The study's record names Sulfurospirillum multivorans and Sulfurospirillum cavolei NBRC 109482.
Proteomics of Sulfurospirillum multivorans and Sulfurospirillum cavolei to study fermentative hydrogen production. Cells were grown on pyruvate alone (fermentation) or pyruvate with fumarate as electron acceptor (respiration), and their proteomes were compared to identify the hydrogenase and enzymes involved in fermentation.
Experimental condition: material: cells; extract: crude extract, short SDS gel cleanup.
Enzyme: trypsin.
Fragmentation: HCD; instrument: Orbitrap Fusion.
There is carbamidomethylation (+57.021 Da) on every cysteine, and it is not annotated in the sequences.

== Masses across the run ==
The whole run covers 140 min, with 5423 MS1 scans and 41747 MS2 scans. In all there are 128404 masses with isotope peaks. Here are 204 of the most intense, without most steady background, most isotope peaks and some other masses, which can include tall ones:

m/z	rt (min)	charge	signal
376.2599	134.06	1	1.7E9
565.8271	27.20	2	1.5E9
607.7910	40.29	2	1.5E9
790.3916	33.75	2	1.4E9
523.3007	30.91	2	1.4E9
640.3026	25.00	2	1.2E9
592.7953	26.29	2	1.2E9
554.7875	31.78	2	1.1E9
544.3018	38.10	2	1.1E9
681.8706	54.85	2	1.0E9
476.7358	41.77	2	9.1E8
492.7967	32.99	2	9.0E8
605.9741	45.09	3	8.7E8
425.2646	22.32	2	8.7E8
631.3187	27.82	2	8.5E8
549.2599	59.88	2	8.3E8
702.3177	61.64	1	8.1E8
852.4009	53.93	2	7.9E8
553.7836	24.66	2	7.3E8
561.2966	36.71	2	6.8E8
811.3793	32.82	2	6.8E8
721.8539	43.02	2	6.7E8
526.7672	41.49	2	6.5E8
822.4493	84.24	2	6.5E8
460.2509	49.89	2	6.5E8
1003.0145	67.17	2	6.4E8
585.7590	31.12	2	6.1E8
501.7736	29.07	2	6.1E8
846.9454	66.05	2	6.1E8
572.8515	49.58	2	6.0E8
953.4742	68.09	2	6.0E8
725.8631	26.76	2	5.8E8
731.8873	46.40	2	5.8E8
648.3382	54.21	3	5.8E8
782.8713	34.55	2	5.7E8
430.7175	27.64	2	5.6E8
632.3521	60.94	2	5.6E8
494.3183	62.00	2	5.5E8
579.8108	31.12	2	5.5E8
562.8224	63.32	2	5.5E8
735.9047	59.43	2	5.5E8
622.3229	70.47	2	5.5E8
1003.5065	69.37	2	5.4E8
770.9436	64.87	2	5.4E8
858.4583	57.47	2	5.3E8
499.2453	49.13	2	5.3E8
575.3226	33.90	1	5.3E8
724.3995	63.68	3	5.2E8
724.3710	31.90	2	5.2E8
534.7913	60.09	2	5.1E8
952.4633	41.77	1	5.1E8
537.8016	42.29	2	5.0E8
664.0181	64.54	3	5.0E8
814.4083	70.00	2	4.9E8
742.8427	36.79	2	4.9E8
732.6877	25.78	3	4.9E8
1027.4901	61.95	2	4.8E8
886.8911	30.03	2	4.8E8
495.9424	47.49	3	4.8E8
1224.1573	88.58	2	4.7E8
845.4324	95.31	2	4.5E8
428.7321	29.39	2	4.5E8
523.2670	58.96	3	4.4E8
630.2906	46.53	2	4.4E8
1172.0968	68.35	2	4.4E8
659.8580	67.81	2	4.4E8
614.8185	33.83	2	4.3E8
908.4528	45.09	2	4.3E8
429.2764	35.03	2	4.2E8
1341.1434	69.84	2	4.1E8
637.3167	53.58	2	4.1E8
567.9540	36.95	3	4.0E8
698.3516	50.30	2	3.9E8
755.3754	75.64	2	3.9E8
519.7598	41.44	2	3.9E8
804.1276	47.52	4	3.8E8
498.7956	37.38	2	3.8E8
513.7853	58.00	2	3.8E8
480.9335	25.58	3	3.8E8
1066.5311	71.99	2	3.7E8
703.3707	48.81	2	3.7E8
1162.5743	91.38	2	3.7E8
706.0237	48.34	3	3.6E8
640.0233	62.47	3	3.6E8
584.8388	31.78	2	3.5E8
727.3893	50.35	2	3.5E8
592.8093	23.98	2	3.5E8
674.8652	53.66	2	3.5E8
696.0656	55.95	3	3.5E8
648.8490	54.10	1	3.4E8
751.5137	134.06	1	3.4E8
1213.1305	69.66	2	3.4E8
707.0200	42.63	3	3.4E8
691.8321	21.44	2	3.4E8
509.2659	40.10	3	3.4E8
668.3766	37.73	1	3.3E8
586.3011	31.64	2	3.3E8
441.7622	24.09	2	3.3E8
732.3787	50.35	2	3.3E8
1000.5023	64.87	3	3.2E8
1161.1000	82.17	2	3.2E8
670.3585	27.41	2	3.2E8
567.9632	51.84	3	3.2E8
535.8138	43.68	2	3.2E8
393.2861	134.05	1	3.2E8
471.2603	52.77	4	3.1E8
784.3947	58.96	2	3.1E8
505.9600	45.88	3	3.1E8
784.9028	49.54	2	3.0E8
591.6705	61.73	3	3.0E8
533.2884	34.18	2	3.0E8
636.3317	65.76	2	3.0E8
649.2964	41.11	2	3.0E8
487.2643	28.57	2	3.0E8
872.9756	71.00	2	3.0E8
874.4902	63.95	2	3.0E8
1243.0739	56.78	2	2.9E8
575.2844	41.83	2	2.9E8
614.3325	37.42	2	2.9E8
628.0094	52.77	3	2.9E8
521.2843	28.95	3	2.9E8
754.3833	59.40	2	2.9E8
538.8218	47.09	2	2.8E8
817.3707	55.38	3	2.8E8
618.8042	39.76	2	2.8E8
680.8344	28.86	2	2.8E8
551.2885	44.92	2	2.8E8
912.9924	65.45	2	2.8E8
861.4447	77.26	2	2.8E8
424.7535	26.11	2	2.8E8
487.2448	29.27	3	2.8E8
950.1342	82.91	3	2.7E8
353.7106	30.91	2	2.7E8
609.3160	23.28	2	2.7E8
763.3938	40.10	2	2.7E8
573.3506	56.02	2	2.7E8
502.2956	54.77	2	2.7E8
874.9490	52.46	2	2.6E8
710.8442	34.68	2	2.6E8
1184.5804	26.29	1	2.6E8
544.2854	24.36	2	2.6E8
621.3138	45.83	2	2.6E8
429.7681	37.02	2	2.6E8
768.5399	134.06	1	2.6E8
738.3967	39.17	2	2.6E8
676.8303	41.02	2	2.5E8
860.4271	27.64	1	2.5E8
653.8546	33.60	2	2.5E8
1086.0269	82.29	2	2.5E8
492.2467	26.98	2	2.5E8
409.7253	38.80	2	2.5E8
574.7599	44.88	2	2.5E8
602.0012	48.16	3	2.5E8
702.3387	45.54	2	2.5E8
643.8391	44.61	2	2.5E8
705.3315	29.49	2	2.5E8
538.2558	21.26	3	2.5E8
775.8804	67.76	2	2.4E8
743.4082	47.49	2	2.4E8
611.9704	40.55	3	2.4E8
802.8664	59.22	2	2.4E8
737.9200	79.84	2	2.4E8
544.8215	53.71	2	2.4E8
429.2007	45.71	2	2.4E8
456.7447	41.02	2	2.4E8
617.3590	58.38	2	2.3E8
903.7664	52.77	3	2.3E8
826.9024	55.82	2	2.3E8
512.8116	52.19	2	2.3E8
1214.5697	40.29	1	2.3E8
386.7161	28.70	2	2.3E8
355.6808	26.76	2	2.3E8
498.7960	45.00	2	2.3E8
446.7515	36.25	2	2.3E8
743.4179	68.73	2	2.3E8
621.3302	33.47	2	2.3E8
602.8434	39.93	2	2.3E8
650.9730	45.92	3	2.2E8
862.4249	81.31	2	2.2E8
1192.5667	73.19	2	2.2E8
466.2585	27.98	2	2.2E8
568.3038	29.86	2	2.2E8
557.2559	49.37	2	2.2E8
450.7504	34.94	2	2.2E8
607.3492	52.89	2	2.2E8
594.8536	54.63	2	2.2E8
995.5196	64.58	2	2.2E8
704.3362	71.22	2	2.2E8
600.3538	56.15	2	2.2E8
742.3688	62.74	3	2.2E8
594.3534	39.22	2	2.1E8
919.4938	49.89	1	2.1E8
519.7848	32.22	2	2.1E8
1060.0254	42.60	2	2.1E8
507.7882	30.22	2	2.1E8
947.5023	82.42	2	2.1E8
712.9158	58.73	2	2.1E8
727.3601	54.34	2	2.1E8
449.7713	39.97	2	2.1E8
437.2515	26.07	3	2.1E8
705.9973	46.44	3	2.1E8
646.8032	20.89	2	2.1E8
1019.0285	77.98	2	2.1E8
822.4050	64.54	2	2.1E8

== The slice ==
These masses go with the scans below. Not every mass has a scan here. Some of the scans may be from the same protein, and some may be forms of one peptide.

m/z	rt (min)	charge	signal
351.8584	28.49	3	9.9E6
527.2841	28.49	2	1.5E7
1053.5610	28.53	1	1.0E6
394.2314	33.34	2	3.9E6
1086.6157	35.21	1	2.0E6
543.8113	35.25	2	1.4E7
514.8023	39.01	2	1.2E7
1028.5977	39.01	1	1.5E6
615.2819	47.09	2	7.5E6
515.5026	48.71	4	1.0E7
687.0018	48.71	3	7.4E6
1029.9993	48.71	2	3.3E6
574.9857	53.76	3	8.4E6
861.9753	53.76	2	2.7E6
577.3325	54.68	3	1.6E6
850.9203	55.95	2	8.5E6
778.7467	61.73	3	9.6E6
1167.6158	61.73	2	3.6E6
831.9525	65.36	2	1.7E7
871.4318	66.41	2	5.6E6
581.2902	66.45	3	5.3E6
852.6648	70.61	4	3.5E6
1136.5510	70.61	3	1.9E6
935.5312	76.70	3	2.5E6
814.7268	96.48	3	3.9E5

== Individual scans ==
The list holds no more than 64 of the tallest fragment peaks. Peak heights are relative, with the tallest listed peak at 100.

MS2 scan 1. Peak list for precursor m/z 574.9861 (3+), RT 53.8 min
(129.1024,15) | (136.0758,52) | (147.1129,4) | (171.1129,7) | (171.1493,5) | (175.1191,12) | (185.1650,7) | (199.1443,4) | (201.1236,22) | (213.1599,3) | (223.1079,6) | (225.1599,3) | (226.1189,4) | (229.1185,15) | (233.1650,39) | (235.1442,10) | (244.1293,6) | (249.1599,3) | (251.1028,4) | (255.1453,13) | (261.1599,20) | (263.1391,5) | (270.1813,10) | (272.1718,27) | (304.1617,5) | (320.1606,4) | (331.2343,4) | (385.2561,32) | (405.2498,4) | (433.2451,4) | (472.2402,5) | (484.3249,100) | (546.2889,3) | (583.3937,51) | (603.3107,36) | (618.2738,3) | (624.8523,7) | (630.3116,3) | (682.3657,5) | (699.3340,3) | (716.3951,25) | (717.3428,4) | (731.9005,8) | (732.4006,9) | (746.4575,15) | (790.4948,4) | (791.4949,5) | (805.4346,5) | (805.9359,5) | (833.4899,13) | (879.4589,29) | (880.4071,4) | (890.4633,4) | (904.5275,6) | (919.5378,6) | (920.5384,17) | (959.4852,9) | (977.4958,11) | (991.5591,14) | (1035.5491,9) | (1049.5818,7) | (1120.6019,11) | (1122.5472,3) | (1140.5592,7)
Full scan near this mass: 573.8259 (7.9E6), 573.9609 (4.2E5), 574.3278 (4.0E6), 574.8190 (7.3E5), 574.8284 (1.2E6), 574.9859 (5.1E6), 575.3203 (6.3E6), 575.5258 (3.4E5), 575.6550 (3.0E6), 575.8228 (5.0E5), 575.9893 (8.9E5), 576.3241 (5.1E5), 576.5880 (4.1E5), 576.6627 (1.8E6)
Peptide call: LFVDKESASYVVIPR
Estimated confidence: almost certain
Fragment assignments:
484.32  y4
136.08  Y immonium
583.39  y5
233.17  a2
385.26  y3
272.17  y2
261.16  b2
746.46  y6
991.56  y9
833.49  y7
255.15  y2-NH3
175.12  y1
977.50  b9
1120.60  y10
235.14  internal-YV-CO
732.40  b6
959.49  b9-H2O
731.90  y13++
1140.56  b10
185.17  internal-VI-CO
624.85  y11++
904.53  y8
244.13  internal-DK
223.11  internal-SY-CO
805.94  y14++ 13C
171.15  internal-VV-CO
263.14  internal-YV
682.37  y12++
805.43  y14++
472.24  internal-VDKE
199.14  internal-VV
890.46  b8
251.10  internal-SY
1122.55  b10-H2O
213.16  internal-VI

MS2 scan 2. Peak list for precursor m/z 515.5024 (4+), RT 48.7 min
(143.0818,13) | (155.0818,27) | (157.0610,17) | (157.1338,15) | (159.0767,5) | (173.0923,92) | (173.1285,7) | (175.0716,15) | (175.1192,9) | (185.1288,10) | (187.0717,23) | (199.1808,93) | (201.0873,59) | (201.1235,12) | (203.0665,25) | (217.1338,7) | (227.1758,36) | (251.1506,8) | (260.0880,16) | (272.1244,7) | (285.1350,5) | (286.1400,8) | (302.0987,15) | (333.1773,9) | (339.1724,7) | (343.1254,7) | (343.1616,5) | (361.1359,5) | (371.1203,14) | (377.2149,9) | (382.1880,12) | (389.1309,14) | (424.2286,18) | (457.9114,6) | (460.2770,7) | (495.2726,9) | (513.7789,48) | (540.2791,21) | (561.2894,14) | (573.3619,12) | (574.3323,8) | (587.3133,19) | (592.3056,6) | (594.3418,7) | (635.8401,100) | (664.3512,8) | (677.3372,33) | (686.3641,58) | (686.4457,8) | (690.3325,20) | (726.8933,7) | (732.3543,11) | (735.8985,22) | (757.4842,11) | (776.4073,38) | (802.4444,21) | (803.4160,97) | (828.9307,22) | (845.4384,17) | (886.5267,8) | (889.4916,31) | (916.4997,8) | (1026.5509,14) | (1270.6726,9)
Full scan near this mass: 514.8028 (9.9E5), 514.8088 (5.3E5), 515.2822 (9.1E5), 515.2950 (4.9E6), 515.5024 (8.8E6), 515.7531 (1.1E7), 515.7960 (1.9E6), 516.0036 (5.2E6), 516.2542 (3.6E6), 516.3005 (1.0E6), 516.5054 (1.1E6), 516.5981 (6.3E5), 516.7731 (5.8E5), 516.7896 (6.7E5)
Peptide call: AESDGEVTPFHLVHYTTR
Estimated confidence: almost certain
Fragment assignments:
635.84  y10++
173.09  a2
201.09  b2
686.36  y11++
513.78  y8++
776.41  y6
677.34  y5
889.49  y7
203.07  internal-SD
187.07  internal-GE
735.90  y12++
828.93  y14++
540.28  y4
587.31  y9++
424.23  y10+++
260.09  internal-SDG
175.07  internal-SD-CO
302.10  internal-DGE
1026.55  y8
389.13  internal-ESDG
382.19  internal-PFH
201.12  internal-VT
377.21  y3
175.12  y1
495.27  internal-PFHL
1270.67  y10
286.14  internal-GEV
251.15  internal-HL
726.89  y12-H2O++
594.34  internal-PFHLV
339.17  y5++
173.13  internal-VT-CO
457.91  y11+++
285.14  internal-FH
159.08  internal-GE-CO

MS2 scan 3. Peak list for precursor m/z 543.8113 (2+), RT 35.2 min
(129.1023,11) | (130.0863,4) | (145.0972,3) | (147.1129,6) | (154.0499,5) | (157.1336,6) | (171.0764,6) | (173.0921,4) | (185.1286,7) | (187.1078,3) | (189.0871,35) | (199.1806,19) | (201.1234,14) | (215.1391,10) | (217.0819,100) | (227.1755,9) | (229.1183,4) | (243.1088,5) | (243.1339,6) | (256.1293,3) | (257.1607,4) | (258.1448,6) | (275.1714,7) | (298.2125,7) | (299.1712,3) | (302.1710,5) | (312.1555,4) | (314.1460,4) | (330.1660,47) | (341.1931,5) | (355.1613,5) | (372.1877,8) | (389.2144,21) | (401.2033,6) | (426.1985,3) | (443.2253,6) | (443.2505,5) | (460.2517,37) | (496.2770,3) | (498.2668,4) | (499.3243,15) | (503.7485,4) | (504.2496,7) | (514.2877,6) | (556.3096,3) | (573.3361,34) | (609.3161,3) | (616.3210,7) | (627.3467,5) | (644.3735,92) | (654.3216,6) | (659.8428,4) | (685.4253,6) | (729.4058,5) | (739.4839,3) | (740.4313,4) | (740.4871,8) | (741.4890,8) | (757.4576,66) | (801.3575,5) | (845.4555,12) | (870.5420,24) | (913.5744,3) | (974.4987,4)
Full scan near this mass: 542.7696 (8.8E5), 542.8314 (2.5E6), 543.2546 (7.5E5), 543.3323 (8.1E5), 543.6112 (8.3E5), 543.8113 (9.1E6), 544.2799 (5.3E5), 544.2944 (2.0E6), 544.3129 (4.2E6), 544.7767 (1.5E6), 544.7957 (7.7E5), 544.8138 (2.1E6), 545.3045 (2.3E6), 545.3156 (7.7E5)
Peptide call: SEIIAIANQK
Estimated confidence: almost certain
Fragment assignments:
217.08  b2
644.37  y6
757.46  y7
330.17  b3
460.25  y4
189.09  a2
573.34  y5
870.54  y8
389.21  y3
199.18  internal-II-CO
129.10  y1-H2O
215.14  internal-EI-CO
227.18  internal-II
372.19  y3-NH3
298.21  internal-IIA
185.13  internal-IA
275.17  y2
147.11  y1
243.13  internal-EI
157.13  internal-IA-CO
443.23  y4-NH3
514.29  b5
258.14  y2-NH3
443.25  b4
627.35  y6-NH3
302.17  a3
243.11  internal-NQ
312.16  b3-H2O
740.43  y7-NH3
130.09  y1-NH3
314.15  internal-ANQ
257.16  y2-H2O
299.17  internal-IAN
556.31  y5-NH3
496.28  b5-H2O

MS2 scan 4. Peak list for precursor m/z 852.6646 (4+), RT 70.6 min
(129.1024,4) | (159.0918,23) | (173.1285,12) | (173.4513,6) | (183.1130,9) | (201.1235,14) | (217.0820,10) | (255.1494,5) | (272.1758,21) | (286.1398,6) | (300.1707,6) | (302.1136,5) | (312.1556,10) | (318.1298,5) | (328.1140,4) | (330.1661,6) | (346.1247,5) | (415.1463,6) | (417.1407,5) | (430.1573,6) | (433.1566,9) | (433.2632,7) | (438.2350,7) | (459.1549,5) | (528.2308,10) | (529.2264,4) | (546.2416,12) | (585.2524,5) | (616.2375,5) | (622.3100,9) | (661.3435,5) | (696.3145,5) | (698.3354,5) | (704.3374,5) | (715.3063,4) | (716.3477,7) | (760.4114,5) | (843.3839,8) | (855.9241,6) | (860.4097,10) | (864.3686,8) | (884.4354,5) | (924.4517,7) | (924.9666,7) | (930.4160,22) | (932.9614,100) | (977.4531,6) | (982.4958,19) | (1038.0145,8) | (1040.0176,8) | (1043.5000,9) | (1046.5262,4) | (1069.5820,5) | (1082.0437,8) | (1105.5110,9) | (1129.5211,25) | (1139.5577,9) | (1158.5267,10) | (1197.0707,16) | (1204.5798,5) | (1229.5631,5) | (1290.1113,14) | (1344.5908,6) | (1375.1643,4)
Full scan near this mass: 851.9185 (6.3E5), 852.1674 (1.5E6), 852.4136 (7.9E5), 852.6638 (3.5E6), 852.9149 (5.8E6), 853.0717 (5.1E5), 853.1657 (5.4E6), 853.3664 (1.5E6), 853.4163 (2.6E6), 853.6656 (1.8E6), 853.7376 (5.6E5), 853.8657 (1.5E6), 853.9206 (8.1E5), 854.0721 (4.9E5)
Peptide call: ISETDLGLWDDAQVPGHQQLVQLCHEYGAK
Estimated confidence: almost certain
Fragment assignments:
932.96  y16++
159.09  W immonium
272.18  internal-LW-CO
982.50  y17++
1197.07  y21++
1290.11  y22++
201.12  b2
173.13  a2
546.24  b5
217.08  internal-SE
860.41  y22+++
312.16  b3-H2O
528.23  b5-H2O
1139.56  y20++
183.11  b2-H2O
1105.51  y9
433.16  internal-SETD
622.31  y16+++
1082.04  y19++
1038.01  y18-NH3++
864.37  y7
924.45  y16-NH3++
716.35  b7
438.24  y4
286.14  internal-DLG
330.17  b3
977.45  y8
300.17  internal-LW
855.92  y14++
430.16  internal-DDAQ
661.34  internal-PGHQQL
704.34  y6
1204.58  y10
417.14  internal-WDD
698.34  b7-H2O
302.11  internal-WD
346.12  internal-ETD
884.44  y15++
318.13  internal-SET
1046.53  y18++
328.11  internal-ETD-H2O
1375.16  y24++
129.10  y1-H2O
Likely co-fragmented peptide: ETMDADLSFDFVCR, 2+, precursor 853.37. Ions: y5 696.31, y6 843.38, y7 930.42, y8 1043.50, y9 1158.53, y10 1229.56, y11 1344.59

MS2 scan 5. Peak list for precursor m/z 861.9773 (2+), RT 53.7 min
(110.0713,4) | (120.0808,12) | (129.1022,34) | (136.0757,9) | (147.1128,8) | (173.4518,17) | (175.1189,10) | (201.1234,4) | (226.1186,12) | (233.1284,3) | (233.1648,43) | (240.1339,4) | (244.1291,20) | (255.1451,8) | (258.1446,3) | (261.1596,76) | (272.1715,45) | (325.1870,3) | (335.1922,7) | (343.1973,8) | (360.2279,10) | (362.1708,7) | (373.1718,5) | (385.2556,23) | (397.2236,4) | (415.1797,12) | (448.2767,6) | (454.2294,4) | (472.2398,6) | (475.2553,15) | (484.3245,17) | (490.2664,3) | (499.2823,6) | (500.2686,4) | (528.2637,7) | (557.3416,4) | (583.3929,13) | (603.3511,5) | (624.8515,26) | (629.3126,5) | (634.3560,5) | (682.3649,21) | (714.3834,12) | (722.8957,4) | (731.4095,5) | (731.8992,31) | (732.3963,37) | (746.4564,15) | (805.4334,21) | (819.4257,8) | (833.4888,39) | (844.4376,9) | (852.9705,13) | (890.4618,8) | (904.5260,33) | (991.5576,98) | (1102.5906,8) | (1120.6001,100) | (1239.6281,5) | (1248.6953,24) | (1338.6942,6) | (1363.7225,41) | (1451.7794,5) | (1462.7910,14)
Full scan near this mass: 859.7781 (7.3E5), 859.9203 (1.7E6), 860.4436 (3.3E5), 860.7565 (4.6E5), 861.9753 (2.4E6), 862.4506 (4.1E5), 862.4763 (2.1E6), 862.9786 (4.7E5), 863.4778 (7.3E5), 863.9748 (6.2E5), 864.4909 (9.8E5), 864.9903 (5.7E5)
Same neutral mass as scan 1, in a different charge state and at about the same time. Recurring here: that scan's y7, y8, y9, y10, y11++, y12++, y13++ and y14++.
Peptide call: LFVDKESASYVVIPR
Estimated confidence: almost certain
Fragment assignments:
1120.60  y10
991.56  y9
261.16  b2
272.17  y2
233.16  a2
1363.72  y12
833.49  y7
732.40  b6
904.53  y8
731.90  y13++
624.85  y11++
1248.70  y11
385.26  y3
682.36  y12++
805.43  y14++
244.13  internal-DK
484.32  y4
475.26  b4
746.46  y6
1462.79  y13
583.39  y5
852.97  precursor-H2O++
120.08  F immonium
714.38  b6-H2O
360.23  b3
175.12  y1
136.08  Y immonium
819.43  b7
1102.59  y10-H2O
255.15  y2-NH3
343.20  internal-VDK
890.46  b8
362.17  internal-FVD
1338.69  b12
472.24  internal-VDKE
1451.78  b13
603.35  b5
373.17  internal-DKE
1239.63  b11
722.90  y13-H2O++
240.13  internal-KE-H2O
258.14  internal-KE
490.27  internal-FVDK

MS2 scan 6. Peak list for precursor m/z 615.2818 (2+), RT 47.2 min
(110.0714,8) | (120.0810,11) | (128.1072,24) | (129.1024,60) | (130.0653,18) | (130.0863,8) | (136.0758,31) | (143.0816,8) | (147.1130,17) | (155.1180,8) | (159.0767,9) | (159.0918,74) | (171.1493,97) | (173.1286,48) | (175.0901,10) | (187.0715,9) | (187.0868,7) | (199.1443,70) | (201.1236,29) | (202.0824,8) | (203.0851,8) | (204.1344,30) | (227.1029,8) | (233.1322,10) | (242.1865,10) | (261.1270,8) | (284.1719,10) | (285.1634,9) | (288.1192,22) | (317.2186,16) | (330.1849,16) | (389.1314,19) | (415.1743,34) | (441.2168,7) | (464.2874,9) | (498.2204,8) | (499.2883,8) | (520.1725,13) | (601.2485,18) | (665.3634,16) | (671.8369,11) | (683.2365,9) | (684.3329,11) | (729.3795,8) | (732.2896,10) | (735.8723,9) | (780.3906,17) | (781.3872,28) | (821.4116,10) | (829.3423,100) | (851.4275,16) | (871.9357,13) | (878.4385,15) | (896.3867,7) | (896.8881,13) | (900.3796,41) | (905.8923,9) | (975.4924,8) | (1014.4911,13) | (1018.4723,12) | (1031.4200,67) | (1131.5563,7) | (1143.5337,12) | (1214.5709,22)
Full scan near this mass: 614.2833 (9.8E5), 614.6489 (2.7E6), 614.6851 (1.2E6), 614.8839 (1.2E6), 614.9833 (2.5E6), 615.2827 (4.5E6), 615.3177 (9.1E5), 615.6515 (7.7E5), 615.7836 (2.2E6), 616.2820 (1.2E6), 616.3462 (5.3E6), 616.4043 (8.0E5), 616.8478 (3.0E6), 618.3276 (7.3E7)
Peptide call: VVMAPMCMYK
Estimated confidence: almost certain
Fragment assignments:
829.34  y6
171.15  a2
199.14  b2
1031.42  y8
129.10  y1-H2O
900.38  y7
415.17  y6++
136.08  Y immonium
389.13  internal-PMC
601.25  y4
147.11  y1
330.18  b3
520.17  internal-PMCM
732.29  y5
683.24  internal-PMCMY
130.09  y1-NH3
441.22  y3
Likely co-fragmented peptide: VTGEIKAEYADSNFLGK, 3+, precursor 614.65. Ions: b2 201.12, y2 204.13, y3 317.22, y4 464.29, y6 665.36, y7 780.39, y8 851.43, y9 1014.49, y10 1143.53, y11 1214.57

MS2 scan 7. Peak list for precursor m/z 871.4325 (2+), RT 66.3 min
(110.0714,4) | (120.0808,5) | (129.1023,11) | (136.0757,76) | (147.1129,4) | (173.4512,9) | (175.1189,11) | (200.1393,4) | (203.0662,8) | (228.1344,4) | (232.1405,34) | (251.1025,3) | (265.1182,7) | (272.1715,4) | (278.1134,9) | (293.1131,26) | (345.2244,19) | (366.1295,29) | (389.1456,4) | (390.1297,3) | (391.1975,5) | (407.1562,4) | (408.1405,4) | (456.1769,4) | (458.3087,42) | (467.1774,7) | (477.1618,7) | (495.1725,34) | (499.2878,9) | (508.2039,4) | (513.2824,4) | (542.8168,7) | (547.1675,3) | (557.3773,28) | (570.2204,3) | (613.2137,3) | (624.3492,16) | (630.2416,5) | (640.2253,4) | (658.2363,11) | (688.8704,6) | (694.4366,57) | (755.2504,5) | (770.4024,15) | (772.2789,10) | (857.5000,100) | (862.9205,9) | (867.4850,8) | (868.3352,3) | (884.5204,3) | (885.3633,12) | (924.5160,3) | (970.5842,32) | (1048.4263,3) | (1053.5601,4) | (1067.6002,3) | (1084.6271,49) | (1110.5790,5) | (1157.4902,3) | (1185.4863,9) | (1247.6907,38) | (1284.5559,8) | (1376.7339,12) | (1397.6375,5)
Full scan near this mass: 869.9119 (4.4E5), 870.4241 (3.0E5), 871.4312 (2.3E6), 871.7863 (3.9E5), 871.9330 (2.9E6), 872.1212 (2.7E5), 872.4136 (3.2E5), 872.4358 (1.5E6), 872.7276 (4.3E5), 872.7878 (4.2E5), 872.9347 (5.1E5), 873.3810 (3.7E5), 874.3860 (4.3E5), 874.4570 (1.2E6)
Peptide call: SDYEYNIYHVLIGR
Estimated confidence: almost certain
Fragment assignments:
857.50  y7
136.08  Y immonium
694.44  y6
1084.63  y9
458.31  y4
1247.69  y10
495.17  b4
232.14  y2
970.58  y8
366.13  b3
557.38  y5
293.11  internal-YE
345.22  y3
624.35  y10++
770.40  y12++
1376.73  y11
885.36  b7
175.12  y1
658.24  b5
772.28  b6
862.92  precursor-NH3++
1185.49  b9
278.11  internal-YN
203.07  b2
1284.56  b10
265.12  internal-YE-CO
477.16  b4-H2O
467.18  a4
542.82  y9++
688.87  y11++
1397.64  b11
755.25  b6-NH3
391.20  internal-YNI
630.24  a5
408.14  internal-DYE
456.18  internal-YEY
110.07  H immonium
640.23  b5-H2O
389.15  internal-EYN-H2O
200.14  internal-NI-CO
513.28  internal-IYHV
407.16  internal-EYN
228.13  internal-NI
1067.60  y9-NH3
570.22  internal-YEYN
1157.49  a9
390.13  internal-DYE-H2O
868.34  b7-NH3
1048.43  b8

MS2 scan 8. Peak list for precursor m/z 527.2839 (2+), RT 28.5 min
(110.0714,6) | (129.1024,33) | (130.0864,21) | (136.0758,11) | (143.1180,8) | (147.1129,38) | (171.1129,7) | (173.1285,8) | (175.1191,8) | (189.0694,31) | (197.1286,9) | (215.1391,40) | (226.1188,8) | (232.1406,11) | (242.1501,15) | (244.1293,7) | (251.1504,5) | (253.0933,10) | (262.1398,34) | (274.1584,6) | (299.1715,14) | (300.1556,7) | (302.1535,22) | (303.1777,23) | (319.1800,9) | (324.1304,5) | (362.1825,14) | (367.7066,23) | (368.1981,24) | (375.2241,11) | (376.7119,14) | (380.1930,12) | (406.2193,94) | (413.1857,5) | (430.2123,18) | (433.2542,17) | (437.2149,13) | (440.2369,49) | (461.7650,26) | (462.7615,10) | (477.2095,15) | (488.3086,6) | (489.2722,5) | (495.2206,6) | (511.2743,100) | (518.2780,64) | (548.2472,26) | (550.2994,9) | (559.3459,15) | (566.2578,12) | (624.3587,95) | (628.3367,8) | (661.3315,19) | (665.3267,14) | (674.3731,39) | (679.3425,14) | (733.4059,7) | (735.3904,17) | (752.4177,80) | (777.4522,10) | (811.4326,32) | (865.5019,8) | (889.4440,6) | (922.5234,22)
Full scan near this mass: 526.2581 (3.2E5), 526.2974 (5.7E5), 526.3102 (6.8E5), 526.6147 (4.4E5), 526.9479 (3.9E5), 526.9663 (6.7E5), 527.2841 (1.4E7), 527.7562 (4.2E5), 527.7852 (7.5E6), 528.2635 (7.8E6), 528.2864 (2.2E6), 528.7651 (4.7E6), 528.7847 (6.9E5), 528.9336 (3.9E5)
Peptide call: MGIQLAHAGR
Estimated confidence: almost certain
Fragment assignments:
511.27  y5
624.36  y6
752.42  y7
518.28  precursor-H2O++
440.24  y4
189.07  b2
461.77  y9++
368.20  y7-NH3++
303.18  y3
302.15  b3
922.52  y9
430.21  b4
735.39  y7-NH3
433.25  y8++
242.15  internal-IQ
376.71  y7++
299.17  internal-GIQ
232.14  y2
143.12  internal-GI-CO
175.12  y1
865.50  y8
171.11  internal-GI
274.16  a3
110.07  H immonium
413.19  b4-NH3
Likely co-fragmented peptide: EIHDALLDK, 2+, precursor 527.28. Ions: y1 147.11, y2 262.14, y3 375.22, b3 380.19, y4 488.31, b4 495.22, y5 559.35, b5 566.26, y6 674.37, b6 679.34, y7 811.43

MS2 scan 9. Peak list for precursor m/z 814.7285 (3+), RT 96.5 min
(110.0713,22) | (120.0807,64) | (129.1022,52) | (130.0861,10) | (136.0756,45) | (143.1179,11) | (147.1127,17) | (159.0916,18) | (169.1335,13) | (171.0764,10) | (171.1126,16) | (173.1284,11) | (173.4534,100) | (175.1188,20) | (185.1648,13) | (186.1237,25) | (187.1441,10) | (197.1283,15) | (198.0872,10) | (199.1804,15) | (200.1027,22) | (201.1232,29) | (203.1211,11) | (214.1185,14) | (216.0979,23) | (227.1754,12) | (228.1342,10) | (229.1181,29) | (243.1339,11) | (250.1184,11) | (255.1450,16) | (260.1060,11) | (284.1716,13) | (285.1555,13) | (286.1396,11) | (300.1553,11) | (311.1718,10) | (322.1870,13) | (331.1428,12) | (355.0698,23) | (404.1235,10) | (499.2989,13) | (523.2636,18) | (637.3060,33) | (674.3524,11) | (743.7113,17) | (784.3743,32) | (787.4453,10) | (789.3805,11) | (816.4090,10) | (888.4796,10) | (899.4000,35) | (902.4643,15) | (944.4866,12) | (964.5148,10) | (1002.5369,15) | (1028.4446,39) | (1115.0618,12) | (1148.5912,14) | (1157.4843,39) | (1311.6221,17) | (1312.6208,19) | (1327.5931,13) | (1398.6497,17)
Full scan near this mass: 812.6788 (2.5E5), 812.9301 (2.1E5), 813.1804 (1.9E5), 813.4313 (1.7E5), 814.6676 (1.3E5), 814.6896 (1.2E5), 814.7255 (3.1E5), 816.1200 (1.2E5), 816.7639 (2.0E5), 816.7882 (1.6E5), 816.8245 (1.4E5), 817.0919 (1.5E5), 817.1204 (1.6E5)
Peptide call: LDPFSTQLVNGLEEDFNSNFR
Estimated confidence: almost certain
Fragment assignments:
120.08  F immonium
1028.44  y8
1157.48  y9
899.40  y7
637.31  y5
784.37  y6
229.12  b2
201.12  a2
175.12  y1
523.26  y4
902.46  b8
1327.59  y11
285.16  internal-NGL
322.19  y2
300.16  internal-GLE
674.35  internal-PFSTQL
789.38  b7

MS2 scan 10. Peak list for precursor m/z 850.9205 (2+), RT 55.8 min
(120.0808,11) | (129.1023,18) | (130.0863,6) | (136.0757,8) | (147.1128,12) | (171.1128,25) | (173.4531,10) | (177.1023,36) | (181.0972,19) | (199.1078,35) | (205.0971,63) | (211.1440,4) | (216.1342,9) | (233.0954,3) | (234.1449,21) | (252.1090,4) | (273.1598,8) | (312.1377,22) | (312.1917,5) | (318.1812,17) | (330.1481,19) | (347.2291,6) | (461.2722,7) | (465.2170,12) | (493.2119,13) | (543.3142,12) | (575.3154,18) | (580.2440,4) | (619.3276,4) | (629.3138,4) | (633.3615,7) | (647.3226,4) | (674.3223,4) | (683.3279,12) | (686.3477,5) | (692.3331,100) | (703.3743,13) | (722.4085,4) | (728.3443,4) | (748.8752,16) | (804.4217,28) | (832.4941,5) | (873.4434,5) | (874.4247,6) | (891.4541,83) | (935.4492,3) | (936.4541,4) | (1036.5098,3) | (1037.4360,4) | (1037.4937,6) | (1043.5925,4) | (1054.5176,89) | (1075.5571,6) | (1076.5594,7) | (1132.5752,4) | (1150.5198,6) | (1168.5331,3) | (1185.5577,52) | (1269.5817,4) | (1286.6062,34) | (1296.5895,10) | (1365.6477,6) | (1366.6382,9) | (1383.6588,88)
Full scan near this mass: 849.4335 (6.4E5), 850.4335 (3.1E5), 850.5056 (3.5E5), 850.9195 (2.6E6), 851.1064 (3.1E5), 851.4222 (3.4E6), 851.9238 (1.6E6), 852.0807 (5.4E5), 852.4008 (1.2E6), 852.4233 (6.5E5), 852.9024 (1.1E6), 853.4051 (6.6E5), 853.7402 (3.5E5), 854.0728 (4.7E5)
Peptide call: GFLPTMYSTQNNLSK
Estimated confidence: almost certain
Fragment assignments:
692.33  y12++
1054.52  y9
1383.66  y12
891.45  y8
205.10  b2
1185.56  y10
177.10  a2
199.11  internal-PT
1286.61  y11
804.42  y7
171.11  internal-PT-CO
312.14  internal-PTM-H2O
234.14  y2
181.10  internal-PT-H2O
330.15  internal-PTM
575.32  y5
129.10  y1-H2O
318.18  b3
748.88  y13++
493.21  internal-PTMY
703.37  y6
683.33  y12-H2O++
147.11  y1
120.08  F immonium
1366.64  y12-NH3
216.13  y2-H2O
136.08  Y immonium
461.27  y4
874.42  y8-NH3
347.23  y3
1037.49  y9-NH3
1365.65  y12-H2O
130.09  y1-NH3
873.44  y8-H2O
312.19  internal-LPT
686.35  y6-NH3
580.24  internal-PTMYS
647.32  b6
1269.58  y11-NH3
629.31  b6-H2O
211.14  internal-LP
619.33  a6
1168.53  y10-NH3
1036.51  y9-H2O
233.10  internal-TM

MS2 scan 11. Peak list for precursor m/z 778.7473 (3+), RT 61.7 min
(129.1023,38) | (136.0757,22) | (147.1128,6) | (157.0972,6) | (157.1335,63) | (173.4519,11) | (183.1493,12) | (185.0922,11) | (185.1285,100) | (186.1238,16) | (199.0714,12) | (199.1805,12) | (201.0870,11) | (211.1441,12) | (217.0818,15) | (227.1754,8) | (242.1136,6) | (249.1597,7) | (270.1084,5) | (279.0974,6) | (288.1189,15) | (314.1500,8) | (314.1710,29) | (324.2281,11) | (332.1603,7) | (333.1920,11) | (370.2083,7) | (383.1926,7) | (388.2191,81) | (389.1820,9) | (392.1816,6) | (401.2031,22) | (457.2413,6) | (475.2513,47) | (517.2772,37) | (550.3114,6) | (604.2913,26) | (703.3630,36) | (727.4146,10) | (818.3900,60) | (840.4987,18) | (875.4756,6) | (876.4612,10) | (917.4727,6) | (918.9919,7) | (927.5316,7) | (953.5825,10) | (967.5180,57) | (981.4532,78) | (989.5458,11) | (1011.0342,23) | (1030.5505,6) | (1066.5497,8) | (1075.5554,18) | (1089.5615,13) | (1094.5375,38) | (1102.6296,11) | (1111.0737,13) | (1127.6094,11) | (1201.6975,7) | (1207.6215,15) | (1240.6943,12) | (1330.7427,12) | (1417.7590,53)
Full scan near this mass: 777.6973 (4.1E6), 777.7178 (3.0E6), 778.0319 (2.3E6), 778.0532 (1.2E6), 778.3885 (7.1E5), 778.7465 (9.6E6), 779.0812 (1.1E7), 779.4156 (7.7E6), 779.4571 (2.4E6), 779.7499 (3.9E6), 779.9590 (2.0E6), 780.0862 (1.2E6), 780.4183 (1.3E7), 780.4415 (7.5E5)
Peptide call: LAESPSFGKPIILYDVESPGSK
Estimated confidence: almost certain
Fragment assignments:
185.13  b2
388.22  y4
981.45  y9
157.13  a2
818.39  y8
967.52  y18++
1417.76  y13
475.25  y5
1094.54  y10
129.10  y1-H2O
517.28  internal-PSFGK
703.36  y7
314.17  b3
604.29  y6
1011.03  y19++
401.20  b4
136.08  Y immonium
1075.56  y20++
186.12  internal-GK
288.12  internal-AES
1207.62  y11
217.08  internal-ES
1111.07  y21++
211.14  internal-PI
183.15  internal-PI-CO
199.07  internal-ES-H2O
199.18  internal-II-CO
1240.69  b12
1127.61  b11
324.23  internal-PII
185.09  internal-SP
333.19  internal-FGK
201.09  internal-AE
389.18  internal-PSFG
314.15  internal-PSF-H2O
227.18  internal-II
1066.55  y20-H2O++
918.99  y17++
332.16  internal-PSF
370.21  y4-H2O
383.19  b4-H2O
875.48  y16++
157.10  internal-SP-CO
917.47  b9
279.10  internal-YD
392.18  internal-LYD
147.11  y1
457.24  y5-H2O
242.11  internal-SPG
270.11  internal-AES-H2O

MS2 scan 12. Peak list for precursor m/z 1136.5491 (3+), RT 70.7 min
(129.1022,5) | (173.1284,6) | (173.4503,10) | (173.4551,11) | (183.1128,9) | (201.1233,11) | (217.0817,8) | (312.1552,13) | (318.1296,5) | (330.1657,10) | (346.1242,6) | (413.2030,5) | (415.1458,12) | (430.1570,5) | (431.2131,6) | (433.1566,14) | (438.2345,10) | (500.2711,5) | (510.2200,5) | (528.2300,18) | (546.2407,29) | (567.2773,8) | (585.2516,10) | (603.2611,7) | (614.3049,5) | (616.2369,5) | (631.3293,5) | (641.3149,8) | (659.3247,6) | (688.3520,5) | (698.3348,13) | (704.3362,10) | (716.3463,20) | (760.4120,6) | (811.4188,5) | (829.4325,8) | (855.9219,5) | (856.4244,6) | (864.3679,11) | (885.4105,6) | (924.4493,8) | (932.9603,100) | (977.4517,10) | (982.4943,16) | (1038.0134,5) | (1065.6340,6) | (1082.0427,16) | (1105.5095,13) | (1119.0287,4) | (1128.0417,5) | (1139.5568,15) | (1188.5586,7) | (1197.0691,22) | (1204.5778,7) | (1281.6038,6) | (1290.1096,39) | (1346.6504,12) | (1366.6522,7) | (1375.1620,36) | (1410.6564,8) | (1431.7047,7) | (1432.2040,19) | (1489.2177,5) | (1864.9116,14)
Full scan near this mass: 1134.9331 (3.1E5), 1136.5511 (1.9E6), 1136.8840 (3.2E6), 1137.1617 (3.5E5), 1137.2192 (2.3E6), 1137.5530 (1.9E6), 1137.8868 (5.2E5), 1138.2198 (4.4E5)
Same neutral mass as scan 4, in a different charge state and at about the same time. The peaks in common include that scan's y14++, y16++, y17++, y19++, y20++, y21++, y22++ and y24++.
Peptide call: ISETDLGLWDDAQVPGHQQLVQLCHEYGAK
Estimated confidence: almost certain
Fragment assignments:
932.96  y16++
1290.11  y22++
1375.16  y24++
546.24  b5
1197.07  y21++
716.35  b7
1432.20  y25++ 13C
528.23  b5-H2O
1082.04  y19++
982.49  y17++
1139.56  y20++
1864.91  y16
433.16  internal-SETD
698.33  b7-H2O
312.16  b3-H2O
1105.51  y9
1346.65  y23++
864.37  y7
201.12  b2
977.45  y8
704.34  y6
330.17  b3
438.23  y4
183.11  b2-H2O
924.45  y16-NH3++
217.08  internal-SE
829.43  b8
567.28  y5
641.31  b6-H2O
1431.70  y25++
1366.65  y24-NH3++
1188.56  y21-NH3++
1204.58  y10
856.42  y14++ 13C
1281.60  y22-NH3++
173.13  a2
431.21  b4
346.12  internal-ETD
659.32  b6
631.33  a6
811.42  b8-H2O
318.13  internal-SET
1489.22  y26++
1038.01  y18-NH3++
413.20  b4-H2O
430.16  internal-DDAQ
855.92  y14++
129.10  y1-H2O
688.35  a7

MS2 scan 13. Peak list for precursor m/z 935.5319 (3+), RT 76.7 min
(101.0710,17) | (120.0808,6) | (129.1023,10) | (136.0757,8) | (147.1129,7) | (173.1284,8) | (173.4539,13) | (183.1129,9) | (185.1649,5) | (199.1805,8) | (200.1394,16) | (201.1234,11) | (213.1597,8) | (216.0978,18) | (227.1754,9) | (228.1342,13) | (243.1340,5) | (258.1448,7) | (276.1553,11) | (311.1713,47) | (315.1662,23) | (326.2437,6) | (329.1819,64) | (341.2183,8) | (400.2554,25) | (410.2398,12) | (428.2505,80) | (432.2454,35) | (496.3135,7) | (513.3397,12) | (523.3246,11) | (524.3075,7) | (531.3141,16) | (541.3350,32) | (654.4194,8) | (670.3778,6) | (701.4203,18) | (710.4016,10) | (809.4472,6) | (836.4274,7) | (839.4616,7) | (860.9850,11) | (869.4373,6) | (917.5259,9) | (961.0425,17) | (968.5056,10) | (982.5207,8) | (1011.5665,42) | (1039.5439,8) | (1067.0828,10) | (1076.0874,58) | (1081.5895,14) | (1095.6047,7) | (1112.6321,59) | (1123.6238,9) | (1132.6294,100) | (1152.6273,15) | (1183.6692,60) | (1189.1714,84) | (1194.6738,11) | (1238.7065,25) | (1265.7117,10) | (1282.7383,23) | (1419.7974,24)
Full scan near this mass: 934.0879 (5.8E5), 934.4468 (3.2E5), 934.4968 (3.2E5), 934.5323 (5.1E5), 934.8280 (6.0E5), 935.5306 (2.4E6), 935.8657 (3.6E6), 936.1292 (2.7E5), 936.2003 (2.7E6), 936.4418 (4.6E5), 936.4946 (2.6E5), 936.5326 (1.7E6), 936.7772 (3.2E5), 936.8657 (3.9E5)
Peptide call: LSQVILETSLSTLHVAPSNIGLVGVEK
Estimated confidence: almost certain
Fragment assignments:
1132.63  y22++
1189.17  y23++
428.25  b4
329.18  b3
1183.67  y12
1112.63  y11
1076.09  y21++
311.17  b3-H2O
1011.57  y20++
432.25  y4
541.34  b5
400.26  a4
1238.71  y24++
1419.80  y14
315.17  internal-SQV
1282.74  y13
216.10  internal-SQ
701.42  y7
961.04  y19++
101.07  Q immonium
200.14  internal-QV-CO
531.31  y5
228.13  internal-QV
410.24  b4-H2O
513.34  a5
276.16  y2
860.99  y17++
201.12  b2
523.32  b5-H2O
1067.08  y21-H2O++
129.10  y1-H2O
710.40  y14++
1265.71  y13-NH3
917.53  y18++
227.18  internal-IL
1123.62  y22-H2O++
183.11  b2-H2O
213.16  internal-VI
199.18  internal-IL-CO
341.22  internal-QVI
173.13  a2
654.42  b6
147.11  y1
258.14  y2-H2O
524.31  b5-NH3
1095.60  y11-NH3
326.24  internal-VIL
243.13  internal-LE
185.16  internal-VI-CO

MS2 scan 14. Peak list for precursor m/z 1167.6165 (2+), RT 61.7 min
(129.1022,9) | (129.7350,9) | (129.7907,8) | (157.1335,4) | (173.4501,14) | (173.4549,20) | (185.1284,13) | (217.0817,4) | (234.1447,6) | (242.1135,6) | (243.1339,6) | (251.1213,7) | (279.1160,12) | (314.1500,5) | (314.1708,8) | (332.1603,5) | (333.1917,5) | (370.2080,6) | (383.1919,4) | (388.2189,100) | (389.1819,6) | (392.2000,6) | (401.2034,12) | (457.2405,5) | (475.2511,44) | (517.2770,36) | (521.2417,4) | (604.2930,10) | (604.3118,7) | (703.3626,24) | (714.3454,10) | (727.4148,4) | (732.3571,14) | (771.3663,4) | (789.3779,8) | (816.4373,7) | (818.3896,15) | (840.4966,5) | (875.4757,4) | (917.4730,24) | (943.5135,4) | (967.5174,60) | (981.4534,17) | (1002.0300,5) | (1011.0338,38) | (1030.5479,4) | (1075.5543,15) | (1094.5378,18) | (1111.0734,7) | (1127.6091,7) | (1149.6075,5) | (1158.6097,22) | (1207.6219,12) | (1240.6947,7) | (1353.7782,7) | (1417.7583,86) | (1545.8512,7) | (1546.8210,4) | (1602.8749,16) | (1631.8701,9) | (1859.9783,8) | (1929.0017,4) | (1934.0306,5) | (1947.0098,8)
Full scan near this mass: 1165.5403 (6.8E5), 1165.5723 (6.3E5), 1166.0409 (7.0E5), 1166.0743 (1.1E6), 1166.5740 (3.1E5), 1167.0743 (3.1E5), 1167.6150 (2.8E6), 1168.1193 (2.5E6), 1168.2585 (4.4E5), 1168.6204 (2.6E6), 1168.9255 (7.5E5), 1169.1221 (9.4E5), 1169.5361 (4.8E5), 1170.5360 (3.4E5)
Same neutral mass as scan 11, at another charge and at about the same time. The peaks in common include that scan's y10, y11, y13, y16++, y18++, y19++, y20++ and y21++.
Peptide call: LAESPSFGKPIILYDVESPGSK
Estimated confidence: almost certain
Fragment assignments:
388.22  y4
1417.76  y13
967.52  y18++
475.25  y5
1011.03  y19++
517.28  internal-PSFGK
703.36  y7
917.47  b9
1158.61  precursor-H2O++
1094.54  y10
981.45  y9
1602.87  y15
818.39  y8
1075.55  y20++
732.36  b7
185.13  b2
401.20  b4
1207.62  y11
604.29  y6
714.35  b7-H2O
129.10  y1-H2O
1631.87  b15
789.38  b8
1947.01  b18
1859.98  b17
314.17  b3
1111.07  y21++
816.44  b15++
1353.78  b13
1127.61  b11
1240.69  b12
1545.85  y14
604.31  y11++
389.18  internal-PSFG
370.21  y4-H2O
242.11  internal-SPG
234.14  y2
457.24  y5-H2O
333.19  internal-FGK
314.15  internal-PSF-H2O
1934.03  y18
1002.03  y19-H2O++
332.16  internal-PSF
157.13  a2
875.48  y16++
771.37  b8-H2O
217.08  internal-ES
383.19  b4-H2O
1929.00  b18-H2O

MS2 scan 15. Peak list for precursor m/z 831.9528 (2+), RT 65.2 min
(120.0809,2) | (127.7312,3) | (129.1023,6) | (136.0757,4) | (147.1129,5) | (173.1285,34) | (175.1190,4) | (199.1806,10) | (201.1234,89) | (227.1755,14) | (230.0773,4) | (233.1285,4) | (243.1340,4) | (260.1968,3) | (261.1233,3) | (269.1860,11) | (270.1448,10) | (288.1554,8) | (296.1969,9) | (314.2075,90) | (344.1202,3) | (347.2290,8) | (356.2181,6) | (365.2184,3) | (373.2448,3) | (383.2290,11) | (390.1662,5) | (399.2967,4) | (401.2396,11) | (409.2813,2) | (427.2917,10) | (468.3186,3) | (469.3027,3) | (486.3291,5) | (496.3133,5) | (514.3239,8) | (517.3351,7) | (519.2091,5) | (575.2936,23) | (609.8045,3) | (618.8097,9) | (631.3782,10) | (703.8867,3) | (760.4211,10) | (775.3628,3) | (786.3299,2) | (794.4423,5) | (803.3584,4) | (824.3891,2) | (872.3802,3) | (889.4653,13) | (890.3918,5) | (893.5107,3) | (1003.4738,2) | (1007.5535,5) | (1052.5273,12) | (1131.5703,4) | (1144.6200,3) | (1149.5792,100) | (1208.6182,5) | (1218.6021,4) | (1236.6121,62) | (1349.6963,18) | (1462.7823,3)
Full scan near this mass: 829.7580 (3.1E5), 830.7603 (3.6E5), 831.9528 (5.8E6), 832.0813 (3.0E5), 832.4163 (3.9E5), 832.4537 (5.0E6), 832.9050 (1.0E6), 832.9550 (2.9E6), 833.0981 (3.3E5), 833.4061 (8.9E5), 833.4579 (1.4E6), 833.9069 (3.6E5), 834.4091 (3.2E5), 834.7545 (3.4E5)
Peptide call: SLLLSPYEENGLSLK
Estimated confidence: almost certain
Fragment assignments:
1149.58  y10
314.21  b3
201.12  b2
1236.61  y11
173.13  a2
575.29  y10++
1349.70  y12
227.18  internal-LL
889.47  y8
1052.53  y9
199.18  internal-LL-CO
760.42  y7
427.29  b4
631.38  y6
618.81  y11++
296.20  b3-H2O
514.32  b5
347.23  y3
517.34  y5
129.10  y1-H2O
486.33  a5
390.17  internal-PYE
147.11  y1
519.21  internal-PYEE
496.31  b5-H2O
233.13  internal-PY-CO
1131.57  y10-H2O
136.08  Y immonium
1218.60  y11-H2O
399.30  a4
609.80  y11-H2O++
261.12  internal-PY
260.20  y2
1462.78  y13
409.28  b4-H2O

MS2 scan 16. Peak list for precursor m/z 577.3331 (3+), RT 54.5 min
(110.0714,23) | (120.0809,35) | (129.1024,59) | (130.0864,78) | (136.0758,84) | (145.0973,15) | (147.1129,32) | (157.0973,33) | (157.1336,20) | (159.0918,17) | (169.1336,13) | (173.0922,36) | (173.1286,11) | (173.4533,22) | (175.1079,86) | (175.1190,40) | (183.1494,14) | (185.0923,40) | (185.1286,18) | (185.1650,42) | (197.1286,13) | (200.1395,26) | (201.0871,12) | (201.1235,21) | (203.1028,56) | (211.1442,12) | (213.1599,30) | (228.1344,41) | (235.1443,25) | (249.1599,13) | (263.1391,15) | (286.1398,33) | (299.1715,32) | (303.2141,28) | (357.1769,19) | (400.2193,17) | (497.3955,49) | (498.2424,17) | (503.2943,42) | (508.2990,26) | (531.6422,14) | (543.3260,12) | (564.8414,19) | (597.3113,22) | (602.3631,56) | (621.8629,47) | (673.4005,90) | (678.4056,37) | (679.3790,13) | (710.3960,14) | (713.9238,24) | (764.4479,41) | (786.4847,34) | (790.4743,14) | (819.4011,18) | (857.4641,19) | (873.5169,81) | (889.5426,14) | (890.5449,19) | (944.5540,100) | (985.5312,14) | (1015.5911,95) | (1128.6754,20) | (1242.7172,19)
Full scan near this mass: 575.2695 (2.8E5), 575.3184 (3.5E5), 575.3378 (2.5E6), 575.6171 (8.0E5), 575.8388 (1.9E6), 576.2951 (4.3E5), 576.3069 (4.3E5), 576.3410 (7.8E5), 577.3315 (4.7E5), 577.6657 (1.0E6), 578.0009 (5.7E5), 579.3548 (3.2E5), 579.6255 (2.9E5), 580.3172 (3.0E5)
Peptide call: TTTAINLAASLAVAEKR
Estimated confidence: almost certain
Fragment assignments:
944.55  y9
1015.59  y10
673.40  y6
175.11  a2
873.52  y8
602.36  y5
203.10  b2
621.86  y12++
503.29  y4
228.13  internal-IN
764.45  y15++
185.09  b2-H2O
175.12  y1
678.41  y13++
173.09  internal-TA
786.48  y7
286.14  b3-H2O
299.17  internal-AIN
303.21  y2
200.14  internal-IN-CO
508.30  y10++
713.92  y14++
201.12  internal-SL
1128.68  y11
157.13  internal-AI-CO
564.84  y11++
1242.72  y12
357.18  b4-H2O
185.13  internal-AI
400.22  internal-TAIN
145.10  internal-TA-CO
201.09  internal-AE
173.13  internal-SL-CO

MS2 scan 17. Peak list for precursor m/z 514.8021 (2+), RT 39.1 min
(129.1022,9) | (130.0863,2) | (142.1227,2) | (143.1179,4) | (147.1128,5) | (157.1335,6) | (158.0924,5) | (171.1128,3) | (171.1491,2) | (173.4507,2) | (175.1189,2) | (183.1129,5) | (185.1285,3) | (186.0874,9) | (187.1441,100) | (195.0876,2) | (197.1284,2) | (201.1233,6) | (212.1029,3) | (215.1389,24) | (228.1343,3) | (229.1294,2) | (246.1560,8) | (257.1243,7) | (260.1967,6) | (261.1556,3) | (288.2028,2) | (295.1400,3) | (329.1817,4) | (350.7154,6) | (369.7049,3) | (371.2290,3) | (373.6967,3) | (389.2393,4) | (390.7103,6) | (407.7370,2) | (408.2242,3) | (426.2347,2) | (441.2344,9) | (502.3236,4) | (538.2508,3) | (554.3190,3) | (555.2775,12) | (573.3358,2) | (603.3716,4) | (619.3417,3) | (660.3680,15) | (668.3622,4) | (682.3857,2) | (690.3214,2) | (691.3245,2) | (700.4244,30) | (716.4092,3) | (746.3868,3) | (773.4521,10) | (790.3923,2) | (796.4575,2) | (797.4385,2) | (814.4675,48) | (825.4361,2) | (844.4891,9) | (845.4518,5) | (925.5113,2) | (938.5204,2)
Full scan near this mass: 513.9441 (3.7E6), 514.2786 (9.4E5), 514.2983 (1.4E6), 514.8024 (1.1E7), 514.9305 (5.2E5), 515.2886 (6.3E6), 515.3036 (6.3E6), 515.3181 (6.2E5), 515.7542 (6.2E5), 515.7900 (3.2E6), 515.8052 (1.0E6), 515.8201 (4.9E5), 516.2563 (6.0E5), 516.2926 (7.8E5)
Peptide call: TINPTLEIK
Estimated confidence: almost certain
Fragment assignments:
187.14  a2
814.47  y7
700.42  y6
215.14  b2
129.10  y1-H2O
441.23  internal-PTLE
260.20  y2
350.72  y6++
147.11  y1
603.37  y5
502.32  y4
389.24  y3
329.18  b3
371.23  y3-H2O
554.32  internal-PTLEI
408.22  b4-H2O
212.10  internal-NP
228.13  internal-IN
796.46  y7-H2O
797.44  y7-NH3
130.09  y1-NH3
407.74  y7++
426.23  b4
197.13  b2-H2O
Likely co-fragmented peptide: NAAISVLDAR, 2+, precursor 515.29. Ions: y1 175.12, b2 186.09, y2 246.16, b3 257.12, y5 573.34, y6 660.37, y7 773.45, y8 844.49

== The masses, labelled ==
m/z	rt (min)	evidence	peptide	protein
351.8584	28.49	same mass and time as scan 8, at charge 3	MGIQLAHAGR	namA
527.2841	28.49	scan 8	MGIQLAHAGR	namA
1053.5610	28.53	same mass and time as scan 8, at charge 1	MGIQLAHAGR	namA
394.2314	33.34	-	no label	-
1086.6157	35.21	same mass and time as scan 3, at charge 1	SEIIAIANQK	parA
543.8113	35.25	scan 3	SEIIAIANQK	parA
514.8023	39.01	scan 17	TINPTLEIK	parA
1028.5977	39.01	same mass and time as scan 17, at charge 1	TINPTLEIK	parA
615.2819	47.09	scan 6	VVMAPMCMYK	namA
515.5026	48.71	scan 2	AESDGEVTPFHLVHYTTR	namA
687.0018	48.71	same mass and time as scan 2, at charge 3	AESDGEVTPFHLVHYTTR	namA
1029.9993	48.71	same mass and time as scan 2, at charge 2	AESDGEVTPFHLVHYTTR	namA
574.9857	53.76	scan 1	LFVDKESASYVVIPR	parA
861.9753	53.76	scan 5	LFVDKESASYVVIPR	parA
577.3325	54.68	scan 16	TTTAINLAASLAVAEKR	parA
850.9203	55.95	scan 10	GFLPTMYSTQNNLSK	parA
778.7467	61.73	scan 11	LAESPSFGKPIILYDVESPGSK	parA
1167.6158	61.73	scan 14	LAESPSFGKPIILYDVESPGSK	parA
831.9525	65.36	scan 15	SLLLSPYEENGLSLK	namA
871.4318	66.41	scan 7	SDYEYNIYHVLIGR	parA
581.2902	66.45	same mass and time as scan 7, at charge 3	SDYEYNIYHVLIGR	parA
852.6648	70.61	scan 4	ISETDLGLWDDAQVPGHQQLVQLCHEYGAK	namA
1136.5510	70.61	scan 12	ISETDLGLWDDAQVPGHQQLVQLCHEYGAK	namA
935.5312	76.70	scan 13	LSQVILETSLSTLHVAPSNIGLVGVEK	parA
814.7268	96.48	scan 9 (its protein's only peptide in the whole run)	LDPFSTQLVNGLEEDFNSNFR	RelE domain-containing protein (A0AA86ALD8) (rests on one peptide)

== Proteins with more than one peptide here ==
- Scans 1, 3, 5, 7, 10, 11, 13, 14, 16 and 17: 8 peptides of Chromosome-partitioning protein ParA (parA, A0AA86AK17). These scans cover residues 2-11, 17-33, 54-67, 70-96, 173-196, 210-224 and 228-249 of its 261 residues.
- Scans 2, 4, 6, 8, 12 and 15: 5 peptides of NADPH dehydrogenase (namA, A0AA86DXK0). These scans cover residues 2-16, 19-46 and 67-106 of its 342 residues.